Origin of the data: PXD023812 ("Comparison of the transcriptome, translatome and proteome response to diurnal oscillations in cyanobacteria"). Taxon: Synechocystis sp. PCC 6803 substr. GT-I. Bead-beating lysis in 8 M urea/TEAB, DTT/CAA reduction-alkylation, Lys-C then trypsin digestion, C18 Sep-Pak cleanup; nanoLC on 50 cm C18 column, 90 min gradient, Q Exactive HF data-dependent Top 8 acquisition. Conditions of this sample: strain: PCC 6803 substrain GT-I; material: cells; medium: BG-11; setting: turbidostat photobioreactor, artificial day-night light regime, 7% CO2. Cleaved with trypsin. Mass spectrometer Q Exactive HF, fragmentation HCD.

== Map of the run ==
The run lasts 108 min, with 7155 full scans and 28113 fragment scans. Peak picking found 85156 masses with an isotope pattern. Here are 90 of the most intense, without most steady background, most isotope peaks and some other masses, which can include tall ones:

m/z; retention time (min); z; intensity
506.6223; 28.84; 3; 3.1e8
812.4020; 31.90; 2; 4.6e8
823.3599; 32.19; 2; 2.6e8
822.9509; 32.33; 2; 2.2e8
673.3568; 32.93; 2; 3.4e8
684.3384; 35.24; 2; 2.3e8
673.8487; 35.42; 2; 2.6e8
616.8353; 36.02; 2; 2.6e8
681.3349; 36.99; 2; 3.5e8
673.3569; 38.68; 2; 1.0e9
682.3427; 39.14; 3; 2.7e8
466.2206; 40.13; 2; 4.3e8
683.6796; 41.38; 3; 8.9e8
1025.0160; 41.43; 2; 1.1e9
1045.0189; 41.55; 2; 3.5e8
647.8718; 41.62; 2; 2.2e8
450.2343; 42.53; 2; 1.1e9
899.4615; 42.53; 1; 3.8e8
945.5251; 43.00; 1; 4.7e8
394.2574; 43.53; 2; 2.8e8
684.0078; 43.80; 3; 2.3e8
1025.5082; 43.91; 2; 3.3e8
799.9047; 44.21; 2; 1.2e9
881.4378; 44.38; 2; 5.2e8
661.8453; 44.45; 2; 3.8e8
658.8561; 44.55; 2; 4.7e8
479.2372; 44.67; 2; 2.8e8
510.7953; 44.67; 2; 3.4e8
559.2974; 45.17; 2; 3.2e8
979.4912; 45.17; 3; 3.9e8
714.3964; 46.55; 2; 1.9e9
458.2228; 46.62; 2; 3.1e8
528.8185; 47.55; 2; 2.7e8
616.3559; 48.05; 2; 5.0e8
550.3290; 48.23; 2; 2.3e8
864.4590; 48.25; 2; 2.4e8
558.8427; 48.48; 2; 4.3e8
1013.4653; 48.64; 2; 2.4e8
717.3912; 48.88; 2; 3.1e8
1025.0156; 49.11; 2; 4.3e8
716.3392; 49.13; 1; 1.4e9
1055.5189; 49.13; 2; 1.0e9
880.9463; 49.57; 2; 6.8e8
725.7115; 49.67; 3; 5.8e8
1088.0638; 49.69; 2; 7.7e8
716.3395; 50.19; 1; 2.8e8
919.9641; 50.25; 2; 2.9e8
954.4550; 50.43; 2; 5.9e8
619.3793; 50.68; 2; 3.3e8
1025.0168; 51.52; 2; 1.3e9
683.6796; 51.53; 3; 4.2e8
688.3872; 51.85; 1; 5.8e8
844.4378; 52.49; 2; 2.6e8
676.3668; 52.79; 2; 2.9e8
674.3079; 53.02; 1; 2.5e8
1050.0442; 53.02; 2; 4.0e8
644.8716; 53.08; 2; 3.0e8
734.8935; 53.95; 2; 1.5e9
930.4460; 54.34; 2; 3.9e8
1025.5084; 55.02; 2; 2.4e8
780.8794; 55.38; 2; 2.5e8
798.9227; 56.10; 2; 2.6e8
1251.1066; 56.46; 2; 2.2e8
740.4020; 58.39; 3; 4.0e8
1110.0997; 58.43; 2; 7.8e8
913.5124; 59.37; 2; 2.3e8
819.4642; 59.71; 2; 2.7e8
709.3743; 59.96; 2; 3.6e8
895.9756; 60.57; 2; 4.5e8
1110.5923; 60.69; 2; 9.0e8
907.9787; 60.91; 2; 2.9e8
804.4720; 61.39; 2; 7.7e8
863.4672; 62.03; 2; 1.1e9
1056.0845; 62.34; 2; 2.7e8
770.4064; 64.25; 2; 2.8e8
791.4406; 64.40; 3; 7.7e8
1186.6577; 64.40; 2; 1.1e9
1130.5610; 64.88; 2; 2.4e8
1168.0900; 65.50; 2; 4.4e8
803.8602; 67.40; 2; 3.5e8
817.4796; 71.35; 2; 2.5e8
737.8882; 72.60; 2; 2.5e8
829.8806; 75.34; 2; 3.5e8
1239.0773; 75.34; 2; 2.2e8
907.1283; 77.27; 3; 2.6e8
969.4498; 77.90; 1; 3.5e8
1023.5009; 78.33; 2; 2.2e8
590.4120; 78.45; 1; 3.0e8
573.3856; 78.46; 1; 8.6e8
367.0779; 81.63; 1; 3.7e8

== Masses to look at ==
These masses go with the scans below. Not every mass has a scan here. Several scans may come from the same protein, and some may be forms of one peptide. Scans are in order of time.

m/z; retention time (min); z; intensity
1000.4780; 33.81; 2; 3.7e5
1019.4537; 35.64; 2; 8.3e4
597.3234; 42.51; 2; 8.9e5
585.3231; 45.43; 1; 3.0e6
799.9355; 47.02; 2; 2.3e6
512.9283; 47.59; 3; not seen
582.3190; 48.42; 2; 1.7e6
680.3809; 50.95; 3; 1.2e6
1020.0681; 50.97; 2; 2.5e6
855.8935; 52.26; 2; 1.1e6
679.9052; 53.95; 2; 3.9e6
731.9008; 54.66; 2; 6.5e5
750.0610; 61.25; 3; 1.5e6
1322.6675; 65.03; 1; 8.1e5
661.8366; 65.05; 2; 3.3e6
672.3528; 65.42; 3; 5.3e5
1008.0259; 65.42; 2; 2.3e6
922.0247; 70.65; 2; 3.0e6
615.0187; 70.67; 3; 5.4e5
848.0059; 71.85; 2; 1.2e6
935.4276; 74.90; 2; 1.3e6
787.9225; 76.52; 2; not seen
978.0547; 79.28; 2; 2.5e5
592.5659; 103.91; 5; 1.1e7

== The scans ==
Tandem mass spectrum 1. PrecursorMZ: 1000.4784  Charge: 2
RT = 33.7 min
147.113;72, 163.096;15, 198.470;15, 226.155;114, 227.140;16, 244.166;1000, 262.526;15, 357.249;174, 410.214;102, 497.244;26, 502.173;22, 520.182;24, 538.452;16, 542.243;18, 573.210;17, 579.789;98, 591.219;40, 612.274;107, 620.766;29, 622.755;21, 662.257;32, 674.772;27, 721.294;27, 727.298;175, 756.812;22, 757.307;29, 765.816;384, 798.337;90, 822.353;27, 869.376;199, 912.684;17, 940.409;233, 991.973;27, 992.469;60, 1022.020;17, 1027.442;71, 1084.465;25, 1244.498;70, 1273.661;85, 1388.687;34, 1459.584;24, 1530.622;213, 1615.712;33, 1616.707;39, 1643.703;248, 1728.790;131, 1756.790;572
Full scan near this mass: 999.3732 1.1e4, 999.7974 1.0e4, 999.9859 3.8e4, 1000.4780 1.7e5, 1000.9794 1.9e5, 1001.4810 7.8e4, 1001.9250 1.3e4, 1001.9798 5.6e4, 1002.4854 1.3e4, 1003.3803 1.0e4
Shortlist: {"RN(-nh3)GVSDDAAASGC(cam)SQAIIPK": "70%"}
From: Slr0420 protein (slr0420, Q55747), if the peptide is right
What each peak is: y1 (147.113); y2-18 (226.155); y2-17 (227.140); y2 (244.166); y3 (357.249); b4 (410.214); b5 (497.244); b6 (612.274); b13^2 (622.755); b15-18^2 (721.294); b7 (727.298); b16-18^2 (756.812); b16-17^2 (757.307); b16^2 (765.816); b8 (798.337); b17^2 (822.353); b9 (869.376); b10 (940.409); precursor-17^2 (991.973); precursor-17^2 M+1 (992.469); b11 (1027.442); b12 (1084.465); b13 (1244.498); y13 (1273.661); y14 (1388.687); b15 (1459.584); b16 (1530.622); a17 (1615.712); a17 M+1 (1616.707); b17 (1643.703); a18 (1728.790); b18 (1756.790)

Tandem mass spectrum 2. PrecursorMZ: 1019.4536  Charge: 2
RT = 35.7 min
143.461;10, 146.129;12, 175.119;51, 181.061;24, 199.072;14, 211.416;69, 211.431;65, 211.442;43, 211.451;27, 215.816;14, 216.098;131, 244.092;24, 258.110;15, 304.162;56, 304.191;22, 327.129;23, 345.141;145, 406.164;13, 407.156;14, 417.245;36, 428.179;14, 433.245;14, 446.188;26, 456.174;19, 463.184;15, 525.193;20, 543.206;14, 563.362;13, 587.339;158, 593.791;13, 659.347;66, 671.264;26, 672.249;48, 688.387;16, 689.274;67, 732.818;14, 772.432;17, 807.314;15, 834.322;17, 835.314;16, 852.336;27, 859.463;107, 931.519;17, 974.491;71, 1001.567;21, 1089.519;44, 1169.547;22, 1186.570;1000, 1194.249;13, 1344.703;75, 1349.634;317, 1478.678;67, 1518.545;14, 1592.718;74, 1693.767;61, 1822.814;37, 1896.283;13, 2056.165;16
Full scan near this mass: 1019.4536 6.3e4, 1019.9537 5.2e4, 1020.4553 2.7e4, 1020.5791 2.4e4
Shortlist: {"SQETNEYPDDSLNQIER": "99%"}
From: Sll1265 protein (sll1265, P73551)
What each peak is: y1 (175.119); b2-17 (199.072); b2 (216.098); int NE (244.092); int QE (258.110); y2 (304.162); b3-18 (327.129); b3 (345.141); int NEY (407.156); y3 (417.245); b4-18 (428.179); b4 (446.188); b5-17 (543.206); y10^2 (593.791); y5 (659.347); b6-18 (671.264); b6-17 (672.249); b6 (689.274); y6 (772.432); b7-18 (834.322); b7-17 (835.314); b7 (852.336); y7 (859.463); y8 (974.491); y9 (1089.519); y10-17 (1169.547); y10 (1186.570); y11 (1349.634); y12 (1478.678); y13 (1592.718); y14 (1693.767); y15 (1822.814)

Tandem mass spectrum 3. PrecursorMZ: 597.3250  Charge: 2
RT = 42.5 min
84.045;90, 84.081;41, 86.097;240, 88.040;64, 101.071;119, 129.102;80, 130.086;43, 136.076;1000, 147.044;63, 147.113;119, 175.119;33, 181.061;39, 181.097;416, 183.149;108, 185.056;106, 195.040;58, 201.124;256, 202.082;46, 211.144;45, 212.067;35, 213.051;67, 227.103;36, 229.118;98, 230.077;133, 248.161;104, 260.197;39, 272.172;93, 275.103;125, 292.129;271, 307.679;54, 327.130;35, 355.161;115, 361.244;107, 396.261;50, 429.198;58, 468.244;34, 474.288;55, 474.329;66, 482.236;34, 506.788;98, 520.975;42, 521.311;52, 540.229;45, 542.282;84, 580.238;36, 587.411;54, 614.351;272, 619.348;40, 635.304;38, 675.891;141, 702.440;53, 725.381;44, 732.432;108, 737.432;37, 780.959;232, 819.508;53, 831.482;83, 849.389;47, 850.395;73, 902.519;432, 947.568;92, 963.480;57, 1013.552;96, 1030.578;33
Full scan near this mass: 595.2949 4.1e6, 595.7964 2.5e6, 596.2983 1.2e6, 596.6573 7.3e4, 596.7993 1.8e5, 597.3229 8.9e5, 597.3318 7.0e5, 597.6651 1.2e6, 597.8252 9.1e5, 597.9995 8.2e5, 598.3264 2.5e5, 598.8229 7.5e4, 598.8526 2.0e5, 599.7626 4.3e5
Shortlist: {"YQAEDLLLTK": "99%"}
From: ATP-dependent 6-phosphofructokinase 2 (pfkA2, Q55988)
What each peak is: imm(E-18) (84.045); imm(K-17) (84.081); imm(L/I) (86.097); imm(D) (88.040); imm(Q) (101.071); y1-18 (129.102); y1-17 (130.086); imm(Y) (136.076); y1 (147.113); int DL-28 (201.124); int DL (229.118); y2 (248.161); b2-17 (275.103); b2 (292.129); y3 (361.244); int AEDL (429.198); y4 (474.329); y9-18^2 (506.788); y5 (587.411); y6 (702.440); y7 (831.482); y8 (902.519); y9-17 (1013.552); y9 (1030.578)

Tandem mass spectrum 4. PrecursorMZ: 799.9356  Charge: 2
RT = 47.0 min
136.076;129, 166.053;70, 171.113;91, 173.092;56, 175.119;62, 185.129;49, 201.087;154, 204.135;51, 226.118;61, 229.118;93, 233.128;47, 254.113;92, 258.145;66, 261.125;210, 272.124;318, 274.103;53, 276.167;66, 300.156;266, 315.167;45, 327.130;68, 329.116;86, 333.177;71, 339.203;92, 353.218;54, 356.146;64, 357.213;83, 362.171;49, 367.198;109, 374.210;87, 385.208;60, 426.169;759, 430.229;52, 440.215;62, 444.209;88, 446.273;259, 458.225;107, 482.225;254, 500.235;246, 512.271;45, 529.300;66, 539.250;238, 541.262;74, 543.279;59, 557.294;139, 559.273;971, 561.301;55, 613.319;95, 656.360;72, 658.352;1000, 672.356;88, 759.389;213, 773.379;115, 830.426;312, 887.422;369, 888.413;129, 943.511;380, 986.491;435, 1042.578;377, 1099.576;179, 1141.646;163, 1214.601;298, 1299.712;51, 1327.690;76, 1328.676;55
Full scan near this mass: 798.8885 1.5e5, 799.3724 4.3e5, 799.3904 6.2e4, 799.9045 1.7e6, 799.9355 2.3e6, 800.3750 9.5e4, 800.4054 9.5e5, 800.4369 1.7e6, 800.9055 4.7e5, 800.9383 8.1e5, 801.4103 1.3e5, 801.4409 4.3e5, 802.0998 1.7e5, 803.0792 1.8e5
Shortlist: {"LGESAVVLASIPEEGK": "99%"}
From: Alanine--tRNA ligase (alaS, P74423)
What each peak is: b2 (171.113); y2 (204.135); int SAV (258.145); int GES (274.103); b3 (300.156); y3-18 (315.167); y3 (333.177); int PEE (356.146); int SAVV (357.213); a5 (430.229); b5-18 (440.215); y4-18 (444.209); b5 (458.225); a6 (529.300); y5-18 (541.262); b6 (557.294); y5 (559.273); b7 (656.360); y6 (672.356); y7 (759.389); y8 (830.426); y9 (943.511); y10 (1042.578); y11 (1141.646); y13 (1299.712)

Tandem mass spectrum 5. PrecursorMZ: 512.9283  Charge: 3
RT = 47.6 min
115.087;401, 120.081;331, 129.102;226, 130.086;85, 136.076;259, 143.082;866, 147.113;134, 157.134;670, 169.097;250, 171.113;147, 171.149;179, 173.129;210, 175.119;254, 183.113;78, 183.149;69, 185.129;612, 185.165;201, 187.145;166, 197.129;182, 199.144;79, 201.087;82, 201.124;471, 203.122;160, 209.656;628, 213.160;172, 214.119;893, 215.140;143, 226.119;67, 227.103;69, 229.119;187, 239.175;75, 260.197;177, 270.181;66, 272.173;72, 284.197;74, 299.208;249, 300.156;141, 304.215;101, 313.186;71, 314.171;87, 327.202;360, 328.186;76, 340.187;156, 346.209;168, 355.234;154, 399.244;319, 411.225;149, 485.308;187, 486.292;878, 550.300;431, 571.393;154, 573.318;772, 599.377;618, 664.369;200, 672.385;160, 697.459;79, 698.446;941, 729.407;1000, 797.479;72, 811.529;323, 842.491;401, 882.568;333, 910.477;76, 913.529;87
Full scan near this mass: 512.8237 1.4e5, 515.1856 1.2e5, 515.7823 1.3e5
Shortlist: {"VVELC(cam)TGDLGFGAAK": "90%"}
From: Serine--tRNA ligase (serS, P73201)
What each peak is: imm(F) (120.081); y1-18 (129.102); y1-17 (130.086); y1 (147.113); a2 (171.149); b2 (199.144); y2-17 (201.124); b3 (328.186); y4 (346.209); y6 (550.300)

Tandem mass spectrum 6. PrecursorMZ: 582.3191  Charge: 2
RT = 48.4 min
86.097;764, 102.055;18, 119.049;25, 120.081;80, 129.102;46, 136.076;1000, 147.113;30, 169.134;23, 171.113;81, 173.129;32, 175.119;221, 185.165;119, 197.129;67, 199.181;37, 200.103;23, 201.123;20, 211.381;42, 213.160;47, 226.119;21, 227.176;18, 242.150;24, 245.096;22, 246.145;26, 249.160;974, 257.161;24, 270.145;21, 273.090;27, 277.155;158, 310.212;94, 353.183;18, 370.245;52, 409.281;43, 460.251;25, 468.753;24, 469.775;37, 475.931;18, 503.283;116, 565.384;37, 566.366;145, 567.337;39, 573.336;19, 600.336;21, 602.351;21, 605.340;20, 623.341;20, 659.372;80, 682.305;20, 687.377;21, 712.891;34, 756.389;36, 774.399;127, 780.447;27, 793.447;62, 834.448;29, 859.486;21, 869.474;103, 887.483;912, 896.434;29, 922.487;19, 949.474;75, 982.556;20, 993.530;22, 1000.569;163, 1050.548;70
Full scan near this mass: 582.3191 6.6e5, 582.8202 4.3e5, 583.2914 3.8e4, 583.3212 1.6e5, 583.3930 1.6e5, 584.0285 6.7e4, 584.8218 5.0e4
Shortlist: {"LGAEGIFSLEK": "99%"}
From: Sll1265 protein (sll1265, P73551)
What each peak is: imm(L/I) (86.097); imm(E) (102.055); imm(F) (120.081); y1-18 (129.102); y1 (147.113); b2 (171.113); b3 (242.150); b4-18 (353.183); y5 (623.341); y7 (793.447); y8 (922.487); y9 (993.530); y10 (1050.548)

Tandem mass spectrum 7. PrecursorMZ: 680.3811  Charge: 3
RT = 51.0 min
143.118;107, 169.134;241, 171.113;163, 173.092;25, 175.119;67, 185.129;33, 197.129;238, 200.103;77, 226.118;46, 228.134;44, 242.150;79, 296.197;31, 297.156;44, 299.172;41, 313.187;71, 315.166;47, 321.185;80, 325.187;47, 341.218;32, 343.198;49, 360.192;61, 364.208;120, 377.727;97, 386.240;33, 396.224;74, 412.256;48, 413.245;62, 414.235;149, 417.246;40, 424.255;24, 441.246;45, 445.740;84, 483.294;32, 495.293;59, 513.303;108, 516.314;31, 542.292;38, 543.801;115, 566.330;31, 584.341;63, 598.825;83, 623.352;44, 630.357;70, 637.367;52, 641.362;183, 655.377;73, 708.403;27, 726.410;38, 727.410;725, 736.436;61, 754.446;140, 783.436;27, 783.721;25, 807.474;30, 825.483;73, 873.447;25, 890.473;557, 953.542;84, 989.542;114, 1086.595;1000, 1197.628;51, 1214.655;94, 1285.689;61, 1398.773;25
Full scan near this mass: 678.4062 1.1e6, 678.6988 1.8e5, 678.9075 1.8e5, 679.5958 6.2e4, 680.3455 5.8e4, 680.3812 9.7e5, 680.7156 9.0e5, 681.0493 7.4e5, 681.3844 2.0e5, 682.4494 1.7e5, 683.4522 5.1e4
Shortlist: {"VAATAVQLAQPVYPNVLER": "99%"}
From: Alanine--tRNA ligase (alaS, P74423)
What each peak is: a2 (143.118); int PV-28 (169.134); b2 (171.113); int AT (173.092); y1 (175.119); int LA (185.129); int PV (197.129); int AQ (200.103); int QP (226.118); int VQ (228.134); b3 (242.150); int AQP (297.156); int AVQ (299.172); int QLA (313.187); int AATA (315.166); b4-18 (325.187); int VQL (341.218); b4 (343.198); int PVY (360.192); y6^2 (364.208); a5 (386.240); b5-18 (396.224); int AVQL (412.256); b5 (414.235); y3 (417.246); int PNVL (424.255); int QLAQ (441.246); y7^2 (445.740); b6-18 (495.293); b6 (513.303); y4 (516.314); y9^2 (543.801); y10-18^2 (598.825); b7-18 (623.352); y5 (630.357); b7 (641.362); y6 (727.410); b8-18 (736.436); b8 (754.446); b9-18 (807.474); b9 (825.483); y7-17 (873.447); y7 (890.473); b10 (953.542); y8 (989.542); y9 (1086.595); y10-17 (1197.628); y10 (1214.655); y11 (1285.689); y12 (1398.773)

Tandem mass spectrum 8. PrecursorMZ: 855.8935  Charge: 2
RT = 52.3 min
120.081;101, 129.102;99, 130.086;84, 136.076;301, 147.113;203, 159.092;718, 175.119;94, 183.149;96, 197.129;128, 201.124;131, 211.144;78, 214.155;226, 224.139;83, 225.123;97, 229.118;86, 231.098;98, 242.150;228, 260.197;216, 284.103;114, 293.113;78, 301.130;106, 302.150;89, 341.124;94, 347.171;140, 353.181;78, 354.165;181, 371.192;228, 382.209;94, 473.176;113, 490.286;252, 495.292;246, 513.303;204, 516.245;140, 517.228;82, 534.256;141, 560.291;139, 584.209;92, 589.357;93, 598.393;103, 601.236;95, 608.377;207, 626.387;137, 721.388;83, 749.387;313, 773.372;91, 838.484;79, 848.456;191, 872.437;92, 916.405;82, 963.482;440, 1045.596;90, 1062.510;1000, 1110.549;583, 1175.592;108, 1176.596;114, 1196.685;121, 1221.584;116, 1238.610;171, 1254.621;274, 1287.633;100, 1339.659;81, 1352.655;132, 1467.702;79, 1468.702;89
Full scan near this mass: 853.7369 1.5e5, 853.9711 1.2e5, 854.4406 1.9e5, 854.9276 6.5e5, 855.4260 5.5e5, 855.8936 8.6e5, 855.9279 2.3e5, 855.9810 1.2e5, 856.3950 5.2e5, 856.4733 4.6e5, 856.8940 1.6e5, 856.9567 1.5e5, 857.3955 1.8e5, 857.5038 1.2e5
Shortlist: {"GDWNQFDVC(cam)VTELK": "99%"}
From: Slr0420 protein (slr0420, Q55747)
What each peak is: imm(F) (120.081); y1-18 (129.102); y1-17 (130.086); y1 (147.113); imm(W) (159.092); y2 (260.197); b3-18 (341.124); b4 (473.176); y4 (490.286); b5-17 (584.209); y5 (589.357); b5 (601.236); y6 (749.387); y7 (848.456); y8 (963.482); y9 (1110.549); y10-17 (1221.584); y10 (1238.610); y11 (1352.655)

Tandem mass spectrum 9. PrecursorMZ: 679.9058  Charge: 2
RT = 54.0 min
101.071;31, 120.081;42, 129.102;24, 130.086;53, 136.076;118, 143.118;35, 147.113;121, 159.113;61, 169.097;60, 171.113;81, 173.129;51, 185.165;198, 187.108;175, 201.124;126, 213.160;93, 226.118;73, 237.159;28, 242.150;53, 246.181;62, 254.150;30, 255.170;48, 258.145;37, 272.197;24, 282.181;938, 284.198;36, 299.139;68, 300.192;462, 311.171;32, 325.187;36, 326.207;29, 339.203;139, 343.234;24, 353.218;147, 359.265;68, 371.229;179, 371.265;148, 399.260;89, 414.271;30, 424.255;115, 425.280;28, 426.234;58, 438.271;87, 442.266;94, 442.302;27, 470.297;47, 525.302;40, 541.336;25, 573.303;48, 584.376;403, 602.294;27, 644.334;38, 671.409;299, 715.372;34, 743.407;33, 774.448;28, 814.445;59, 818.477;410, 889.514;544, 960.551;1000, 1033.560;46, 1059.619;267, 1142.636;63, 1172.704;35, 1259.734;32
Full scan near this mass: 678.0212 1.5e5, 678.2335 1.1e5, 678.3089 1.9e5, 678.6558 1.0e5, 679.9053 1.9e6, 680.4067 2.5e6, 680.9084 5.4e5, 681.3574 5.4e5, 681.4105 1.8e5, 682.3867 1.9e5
Shortlist: {"VSLVAAFSPQLVK": "99%"}
From: Alanine--tRNA ligase (alaS, P74423)
What each peak is: imm(Q) (101.071); imm(F) (120.081); y1-18 (129.102); y1-17 (130.086); int VA-28 (143.118); y1 (147.113); a2 (159.113); b2-18 (169.097); int VA (171.113); int SL-28 (173.129); int LV-28 (185.165); b2 (187.108); int SL (201.124); int LV (213.160); int PQ (226.118); int QL (242.150); y2 (246.181); a3 (272.197); b3-18 (282.181); int LVA (284.198); b3 (300.192); int PQL (339.203); y3 (359.265); int SLVA (371.229); a4 (371.265); b4 (399.260); int SPQL (426.234); int PQLV (438.271); a5 (442.302); b5 (470.297); b6 (541.336); y5 (584.376); y6 (671.409); y7 (818.477); y8 (889.514); y9 (960.551); y10 (1059.619); y11 (1172.704); y12 (1259.734)

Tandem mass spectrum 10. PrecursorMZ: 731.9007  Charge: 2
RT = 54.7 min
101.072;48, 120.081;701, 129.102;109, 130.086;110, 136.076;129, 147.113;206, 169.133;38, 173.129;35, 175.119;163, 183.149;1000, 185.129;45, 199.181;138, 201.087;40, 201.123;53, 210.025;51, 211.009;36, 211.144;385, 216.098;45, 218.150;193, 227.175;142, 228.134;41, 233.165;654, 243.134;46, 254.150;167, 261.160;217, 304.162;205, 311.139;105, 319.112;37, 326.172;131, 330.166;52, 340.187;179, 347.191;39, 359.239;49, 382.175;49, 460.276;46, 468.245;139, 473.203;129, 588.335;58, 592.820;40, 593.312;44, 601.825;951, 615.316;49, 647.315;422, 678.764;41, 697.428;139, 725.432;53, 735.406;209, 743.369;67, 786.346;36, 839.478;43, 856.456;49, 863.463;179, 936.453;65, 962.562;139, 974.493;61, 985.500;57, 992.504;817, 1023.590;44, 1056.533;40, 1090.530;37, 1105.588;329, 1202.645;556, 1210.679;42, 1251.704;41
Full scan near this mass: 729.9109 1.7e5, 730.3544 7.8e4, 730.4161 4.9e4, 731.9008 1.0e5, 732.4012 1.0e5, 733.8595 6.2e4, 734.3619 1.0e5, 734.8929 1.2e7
Shortlist: {"FLPIEQFQLEAK": "99%"}
From: Sll1265 protein (sll1265, P73551)
What each peak is: imm(Q) (101.072); imm(F) (120.081); y1-18 (129.102); y1-17 (130.086); y1 (147.113); int LP-28 (183.149); int EA (201.087); y2-17 (201.123); int LP (211.144); y2 (218.150); a2 (233.165); int IE (243.134); b2 (261.160); y3-17 (330.166); int PIE (340.187); y3 (347.191); y4 (460.276); int PIEQ (468.245); y5 (588.335); y10-18^2 (592.820); y10-17^2 (593.312); y10^2 (601.825); int PIEQF (615.316); y6 (735.406); int PIEQFQ (743.369); y7 (863.463); y8-18 (974.493); y8 (992.504); y9 (1105.588); y10 (1202.645)

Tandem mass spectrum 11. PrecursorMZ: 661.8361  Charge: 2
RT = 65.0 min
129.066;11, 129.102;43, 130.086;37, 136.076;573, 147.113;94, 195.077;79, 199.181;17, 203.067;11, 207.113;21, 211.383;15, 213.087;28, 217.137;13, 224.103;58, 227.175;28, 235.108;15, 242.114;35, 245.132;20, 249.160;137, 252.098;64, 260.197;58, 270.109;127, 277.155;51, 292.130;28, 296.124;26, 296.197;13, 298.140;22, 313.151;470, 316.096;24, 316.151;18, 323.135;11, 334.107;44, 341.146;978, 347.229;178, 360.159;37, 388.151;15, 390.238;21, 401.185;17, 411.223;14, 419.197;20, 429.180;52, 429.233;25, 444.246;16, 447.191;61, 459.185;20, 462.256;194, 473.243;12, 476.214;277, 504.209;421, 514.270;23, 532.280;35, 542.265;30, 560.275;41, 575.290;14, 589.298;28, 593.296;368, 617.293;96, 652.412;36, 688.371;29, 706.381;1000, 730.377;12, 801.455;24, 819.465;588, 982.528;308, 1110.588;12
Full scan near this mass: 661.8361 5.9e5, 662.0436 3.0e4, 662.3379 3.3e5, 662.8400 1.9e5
Shortlist: {"(pyro)-QTGAYILMDSLK": "99%"}
From: Acetolactate synthase (ilvG, P73913)
What each peak is: int GA (129.066); y1-18 (129.102); y1-17 (130.086); imm(Y) (136.076); y1 (147.113); b2-18 (195.077); int IL-28 (199.181); int DS (203.067); int AY-28 (207.113); b2 (213.087); int LM-28 (217.137); int IL (227.175); int AY (235.108); a3 (242.114); int LM (245.132); int YI-28 (249.160); b3-18 (252.098); y2 (260.197); b3 (270.109); int YI (277.155); int GAY (292.130); int DSL-18 (298.140); a4 (313.151); int MDS-18 (316.096); int DSL (316.151); b4-18 (323.135); int MDS (334.107); b4 (341.146); y3 (347.229); int LMD (360.159); int YIL (390.238); y4-18 (444.246); int LMDS (447.191); y4 (462.256); int ILMD (473.243); a5 (476.214); b5 (504.209); y5-18 (575.290); a6 (589.298); y5 (593.296); b6 (617.293); y6-18 (688.371); y6 (706.381); b7 (730.377); y7-18 (801.455); y7 (819.465); y8 (982.528); y10 (1110.588)

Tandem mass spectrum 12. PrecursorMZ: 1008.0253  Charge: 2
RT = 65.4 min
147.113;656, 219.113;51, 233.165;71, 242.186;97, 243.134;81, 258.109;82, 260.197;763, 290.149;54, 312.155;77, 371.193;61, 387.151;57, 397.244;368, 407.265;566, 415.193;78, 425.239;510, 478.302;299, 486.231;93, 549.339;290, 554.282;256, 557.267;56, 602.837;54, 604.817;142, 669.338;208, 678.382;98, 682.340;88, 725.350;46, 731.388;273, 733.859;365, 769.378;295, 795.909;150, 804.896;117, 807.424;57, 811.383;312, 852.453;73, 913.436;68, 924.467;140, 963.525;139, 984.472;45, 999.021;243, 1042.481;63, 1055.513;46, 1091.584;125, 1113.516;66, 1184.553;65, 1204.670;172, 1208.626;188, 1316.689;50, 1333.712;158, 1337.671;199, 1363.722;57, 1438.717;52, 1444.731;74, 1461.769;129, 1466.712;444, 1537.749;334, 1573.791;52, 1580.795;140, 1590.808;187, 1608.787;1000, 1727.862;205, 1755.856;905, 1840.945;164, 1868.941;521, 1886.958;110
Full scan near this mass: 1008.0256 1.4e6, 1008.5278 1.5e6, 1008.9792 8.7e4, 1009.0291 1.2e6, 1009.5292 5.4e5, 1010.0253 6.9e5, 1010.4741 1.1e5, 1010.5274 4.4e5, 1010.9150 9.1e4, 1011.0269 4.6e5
Shortlist: {"(pyro)-QSLIEQELQREEAAFLK": "99%"}
From: Alanine--tRNA ligase (alaS, P74423)
What each peak is: y1 (147.113); int AF (219.113); y2-18 (242.186); int IE (243.134); int EQ (258.109); y2 (260.197); int AAF (290.149); b3 (312.155); int IEQ (371.193); int EQE (387.151); a4 (397.244); y3 (407.265); int REE (415.193); b4 (425.239); y4 (478.302); int REEA (486.231); y5 (549.339); b5 (554.282); y10^2 (602.837); b10^2 (604.817); b11^2 (669.338); y6 (678.382); b6 (682.340); b12-17^2 (725.350); y12^2 (731.388); b12^2 (733.859); b13^2 (769.378); y13^2 (795.909); b14^2 (804.896); y7 (807.424); b7 (811.383); y14^2 (852.453); b8 (924.467); y8 (963.525); precursor-18^2 (999.021); y9 (1091.584); y10 (1204.670); b10 (1208.626); y11-17 (1316.689); y11 (1333.712); b11 (1337.671); a12 (1438.717); y12-17 (1444.731); y12 (1461.769); b12 (1466.712); b13 (1537.749); y13-17 (1573.791); a14 (1580.795); y13 (1590.808); b14 (1608.787); a15 (1727.862); b15 (1755.856); a16 (1840.945); b16 (1868.941)

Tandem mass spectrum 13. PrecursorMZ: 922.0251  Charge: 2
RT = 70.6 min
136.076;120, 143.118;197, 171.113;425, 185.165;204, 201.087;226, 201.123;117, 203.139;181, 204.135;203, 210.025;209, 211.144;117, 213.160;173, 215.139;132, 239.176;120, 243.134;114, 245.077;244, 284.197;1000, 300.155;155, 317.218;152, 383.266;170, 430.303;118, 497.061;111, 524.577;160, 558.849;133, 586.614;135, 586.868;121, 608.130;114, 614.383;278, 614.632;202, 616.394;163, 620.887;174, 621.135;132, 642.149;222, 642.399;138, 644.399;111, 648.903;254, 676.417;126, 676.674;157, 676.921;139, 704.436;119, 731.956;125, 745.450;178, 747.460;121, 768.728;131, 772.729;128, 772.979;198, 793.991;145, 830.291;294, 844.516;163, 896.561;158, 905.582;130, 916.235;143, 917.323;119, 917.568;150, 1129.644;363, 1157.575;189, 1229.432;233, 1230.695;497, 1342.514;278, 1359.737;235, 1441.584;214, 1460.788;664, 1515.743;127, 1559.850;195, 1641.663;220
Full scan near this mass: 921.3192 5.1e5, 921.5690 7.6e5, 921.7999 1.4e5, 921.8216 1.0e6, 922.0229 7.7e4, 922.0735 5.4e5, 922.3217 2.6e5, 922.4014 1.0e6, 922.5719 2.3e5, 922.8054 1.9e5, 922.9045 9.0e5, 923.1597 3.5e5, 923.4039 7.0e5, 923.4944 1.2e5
Shortlist: {"GILVTETGDIVESVLLGK": "99%"}
From: Slr1122 protein (slr1122, P72645)
What each peak is: a2 (143.118); b2 (171.113); y2 (204.135); b3 (284.197); y3 (317.218); b4 (383.266); y4 (430.303); y7 (745.450); y8 (844.516); y11 (1129.644); y12 (1230.695); y13 (1359.737); y14 (1460.788); y15 (1559.850)

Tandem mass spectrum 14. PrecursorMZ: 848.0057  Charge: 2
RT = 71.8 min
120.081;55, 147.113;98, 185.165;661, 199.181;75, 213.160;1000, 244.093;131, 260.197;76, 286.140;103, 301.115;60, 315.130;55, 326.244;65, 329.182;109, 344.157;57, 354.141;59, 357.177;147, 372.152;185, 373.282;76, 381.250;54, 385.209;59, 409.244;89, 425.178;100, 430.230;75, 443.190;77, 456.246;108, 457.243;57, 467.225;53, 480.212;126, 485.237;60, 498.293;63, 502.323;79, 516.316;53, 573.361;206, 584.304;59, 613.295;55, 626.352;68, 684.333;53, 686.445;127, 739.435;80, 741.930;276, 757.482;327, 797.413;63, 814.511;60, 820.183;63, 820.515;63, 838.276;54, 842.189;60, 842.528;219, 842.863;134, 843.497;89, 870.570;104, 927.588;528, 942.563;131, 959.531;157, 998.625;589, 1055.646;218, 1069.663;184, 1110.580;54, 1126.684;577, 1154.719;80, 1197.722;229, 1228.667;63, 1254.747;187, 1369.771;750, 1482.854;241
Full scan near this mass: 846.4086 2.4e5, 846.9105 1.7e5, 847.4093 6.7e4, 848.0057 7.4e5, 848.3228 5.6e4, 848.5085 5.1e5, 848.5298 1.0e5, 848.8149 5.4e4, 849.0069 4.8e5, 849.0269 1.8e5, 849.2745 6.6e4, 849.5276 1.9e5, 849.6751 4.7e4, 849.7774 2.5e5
Shortlist: {"LLGEQVIVLVDALQGK": "90%"}
From: Sll1265 protein (sll1265, P73551)
What each peak is: y1 (147.113); a2 (199.181); y5 (516.316); y8 (843.497); y9 (942.563); y10 (1055.646); y11 (1154.719)

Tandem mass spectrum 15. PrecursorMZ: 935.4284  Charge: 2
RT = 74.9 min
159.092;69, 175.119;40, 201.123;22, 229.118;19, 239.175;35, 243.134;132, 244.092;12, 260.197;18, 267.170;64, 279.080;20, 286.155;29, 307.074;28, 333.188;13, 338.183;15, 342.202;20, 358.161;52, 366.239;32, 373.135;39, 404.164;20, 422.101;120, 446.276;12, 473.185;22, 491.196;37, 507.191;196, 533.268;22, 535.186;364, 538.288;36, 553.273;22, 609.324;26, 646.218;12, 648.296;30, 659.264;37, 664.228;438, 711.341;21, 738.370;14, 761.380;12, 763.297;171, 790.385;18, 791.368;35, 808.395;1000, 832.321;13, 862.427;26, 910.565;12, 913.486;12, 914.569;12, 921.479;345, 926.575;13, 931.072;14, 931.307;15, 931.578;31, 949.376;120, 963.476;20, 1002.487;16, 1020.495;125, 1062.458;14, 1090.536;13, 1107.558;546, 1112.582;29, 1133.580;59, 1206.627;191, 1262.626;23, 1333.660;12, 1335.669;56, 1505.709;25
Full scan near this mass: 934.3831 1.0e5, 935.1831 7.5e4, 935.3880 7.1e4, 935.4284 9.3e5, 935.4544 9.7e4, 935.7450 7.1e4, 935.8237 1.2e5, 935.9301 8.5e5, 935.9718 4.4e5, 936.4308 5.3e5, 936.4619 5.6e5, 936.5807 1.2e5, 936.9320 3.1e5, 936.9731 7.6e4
Shortlist: {"C(pyrocam)YDLEVWLPSANTYR": "75%"}
From: Serine--tRNA ligase (serS, P73201), if the peptide is right
What each peak is: imm(W) (159.092); y1 (175.119); int DL-28 (201.123); int DL (229.118); int LE (243.134); a2 (279.080); int VW (286.155); b2 (307.074); y2 (338.183); int LEV (342.202); int DLE (358.161); b3 (422.101); a4 (507.191); b4 (535.186); y4 (553.273); b5-18 (646.218); b5 (664.228); y6 (711.341); b6 (763.297); y7-18 (790.385); y7-17 (791.368); y7 (808.395); y8 (921.479); b7 (949.376); b8 (1062.458); y9-17 (1090.536); y9 (1107.558); y10 (1206.627); y11 (1335.669)

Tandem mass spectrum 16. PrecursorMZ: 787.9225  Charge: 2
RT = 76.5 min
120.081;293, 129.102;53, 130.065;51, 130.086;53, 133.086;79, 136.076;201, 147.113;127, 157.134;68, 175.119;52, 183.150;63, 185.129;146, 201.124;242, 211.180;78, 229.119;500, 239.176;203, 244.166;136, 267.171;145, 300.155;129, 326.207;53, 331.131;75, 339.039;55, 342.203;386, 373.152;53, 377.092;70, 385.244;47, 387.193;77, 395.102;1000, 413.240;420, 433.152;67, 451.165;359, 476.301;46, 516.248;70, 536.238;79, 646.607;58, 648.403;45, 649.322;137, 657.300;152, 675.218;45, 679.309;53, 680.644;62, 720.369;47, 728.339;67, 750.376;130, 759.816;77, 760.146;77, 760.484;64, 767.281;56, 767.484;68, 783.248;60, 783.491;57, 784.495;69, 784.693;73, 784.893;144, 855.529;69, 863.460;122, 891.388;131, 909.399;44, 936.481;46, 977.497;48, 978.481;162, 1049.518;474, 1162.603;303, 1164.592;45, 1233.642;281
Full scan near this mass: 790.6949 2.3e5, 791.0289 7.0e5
Shortlist: {"DLLAIADLTIEEMK": "99%"}
From: Ornithine carbamoyltransferase (argF, Q55497)
What each peak is: y1-18 (129.102); y1-17 (130.086); y1 (147.113); a2 (201.124); b2 (229.119); int IAD (300.155); b3 (342.203); a4 (385.244); b4 (413.240); y4 (536.238); y5 (649.322); y6 (750.376); y7 (863.460); y8 (978.481); y9 (1049.518); y10 (1162.603); y11 (1233.642)

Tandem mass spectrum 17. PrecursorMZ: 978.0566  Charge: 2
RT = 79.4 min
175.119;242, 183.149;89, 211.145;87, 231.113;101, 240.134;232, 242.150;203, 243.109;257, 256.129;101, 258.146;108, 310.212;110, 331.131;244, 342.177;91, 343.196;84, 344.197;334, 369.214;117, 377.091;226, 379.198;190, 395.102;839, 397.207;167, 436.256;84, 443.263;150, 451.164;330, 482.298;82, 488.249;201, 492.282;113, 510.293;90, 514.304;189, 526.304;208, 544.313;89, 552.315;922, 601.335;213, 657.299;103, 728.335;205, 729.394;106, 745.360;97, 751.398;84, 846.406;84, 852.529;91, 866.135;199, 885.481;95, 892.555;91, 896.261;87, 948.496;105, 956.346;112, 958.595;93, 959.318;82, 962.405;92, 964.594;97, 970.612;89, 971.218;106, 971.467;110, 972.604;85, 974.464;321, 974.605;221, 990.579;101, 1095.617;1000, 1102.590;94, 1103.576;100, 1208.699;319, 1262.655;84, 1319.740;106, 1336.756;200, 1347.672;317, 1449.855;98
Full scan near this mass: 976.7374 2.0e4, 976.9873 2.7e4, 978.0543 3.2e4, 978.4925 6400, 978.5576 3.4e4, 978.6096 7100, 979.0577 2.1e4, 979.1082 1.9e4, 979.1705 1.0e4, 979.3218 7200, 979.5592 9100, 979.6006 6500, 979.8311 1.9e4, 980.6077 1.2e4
Shortlist: {"GSLFTIQLPIFSVPIVHS": "99%"}
From: Sensor histidine kinase RppB (rppB, Q55932)
What each peak is: b3-18 (240.134); y2 (243.109); b3 (258.146); int VPI (310.212); y3 (342.177); int TIQ (343.196); b5-18 (488.249); int PIFSV (544.313); y5 (552.315); b6-18 (601.335); b7-18 (729.394); y8 (885.481); y10 (1095.617); y11 (1208.699); y12-17 (1319.740); y12 (1336.756); y13 (1449.855)

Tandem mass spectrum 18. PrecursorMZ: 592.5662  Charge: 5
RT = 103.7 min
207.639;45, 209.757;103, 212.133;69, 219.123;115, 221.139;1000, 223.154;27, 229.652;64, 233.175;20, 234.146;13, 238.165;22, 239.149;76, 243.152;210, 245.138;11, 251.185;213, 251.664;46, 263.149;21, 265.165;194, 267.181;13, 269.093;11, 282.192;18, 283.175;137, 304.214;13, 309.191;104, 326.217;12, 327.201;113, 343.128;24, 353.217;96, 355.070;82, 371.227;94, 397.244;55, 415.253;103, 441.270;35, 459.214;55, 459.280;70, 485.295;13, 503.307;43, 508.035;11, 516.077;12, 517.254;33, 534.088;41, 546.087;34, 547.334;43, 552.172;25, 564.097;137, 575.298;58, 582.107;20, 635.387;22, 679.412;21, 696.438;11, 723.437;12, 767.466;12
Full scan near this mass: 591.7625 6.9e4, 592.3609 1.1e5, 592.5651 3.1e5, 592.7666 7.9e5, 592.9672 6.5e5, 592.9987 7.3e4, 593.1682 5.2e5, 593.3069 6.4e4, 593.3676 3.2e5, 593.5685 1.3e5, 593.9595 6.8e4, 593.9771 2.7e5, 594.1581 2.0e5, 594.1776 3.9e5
Shortlist: unidentified

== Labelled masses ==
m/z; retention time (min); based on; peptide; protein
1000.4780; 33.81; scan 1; RN(-nh3)GVSDDAAASGC(cam)SQAIIPK (uncertain); Slr0420 protein (Q55747), if the peptide is right
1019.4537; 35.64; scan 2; SQETNEYPDDSLNQIER; Sll1265 protein (P73551)
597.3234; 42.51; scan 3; YQAEDLLLTK; pfkA2
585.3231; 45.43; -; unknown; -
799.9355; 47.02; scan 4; LGESAVVLASIPEEGK; alaS
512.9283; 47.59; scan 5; VVELC(cam)TGDLGFGAAK; serS
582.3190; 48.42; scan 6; LGAEGIFSLEK; Sll1265 protein (P73551)
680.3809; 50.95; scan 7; VAATAVQLAQPVYPNVLER; alaS
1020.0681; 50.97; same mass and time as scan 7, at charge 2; VAATAVQLAQPVYPNVLER; alaS
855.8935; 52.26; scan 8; GDWNQFDVC(cam)VTELK; Slr0420 protein (Q55747)
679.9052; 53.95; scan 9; VSLVAAFSPQLVK; alaS
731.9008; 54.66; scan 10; FLPIEQFQLEAK; Sll1265 protein (P73551)
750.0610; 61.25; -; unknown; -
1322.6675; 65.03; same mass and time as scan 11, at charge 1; (pyro)-QTGAYILMDSLK; ilvG
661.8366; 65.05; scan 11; (pyro)-QTGAYILMDSLK; ilvG
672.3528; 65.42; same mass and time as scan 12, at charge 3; (pyro)-QSLIEQELQREEAAFLK; alaS
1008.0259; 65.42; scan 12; (pyro)-QSLIEQELQREEAAFLK; alaS
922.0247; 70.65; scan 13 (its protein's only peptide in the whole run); GILVTETGDIVESVLLGK; Slr1122 protein (P72645) (rests on one peptide)
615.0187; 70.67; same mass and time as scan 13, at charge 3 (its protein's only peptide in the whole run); GILVTETGDIVESVLLGK; Slr1122 protein (P72645) (rests on one peptide)
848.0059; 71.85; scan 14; LLGEQVIVLVDALQGK; Sll1265 protein (P73551)
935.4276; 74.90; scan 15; C(pyrocam)YDLEVWLPSANTYR (uncertain); serS, if the peptide is right
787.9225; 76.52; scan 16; DLLAIADLTIEEMK; argF
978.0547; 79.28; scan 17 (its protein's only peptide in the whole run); GSLFTIQLPIFSVPIVHS; rppB (rests on one peptide)
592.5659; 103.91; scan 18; unknown; -

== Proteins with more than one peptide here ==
- Scans 2, 6, 10 and 14: 4 peptides of Sll1265 protein (sll1265, P73551). These scans cover residues 1333-1344, 1364-1374, 1783-1799 and 1887-1902 of its 1978 residues.
- Scans 4, 7, 9 and 12: 4 peptides of Alanine--tRNA ligase (alaS, P74423). These scans cover residues 328-363 and 795-823 of its 877 residues.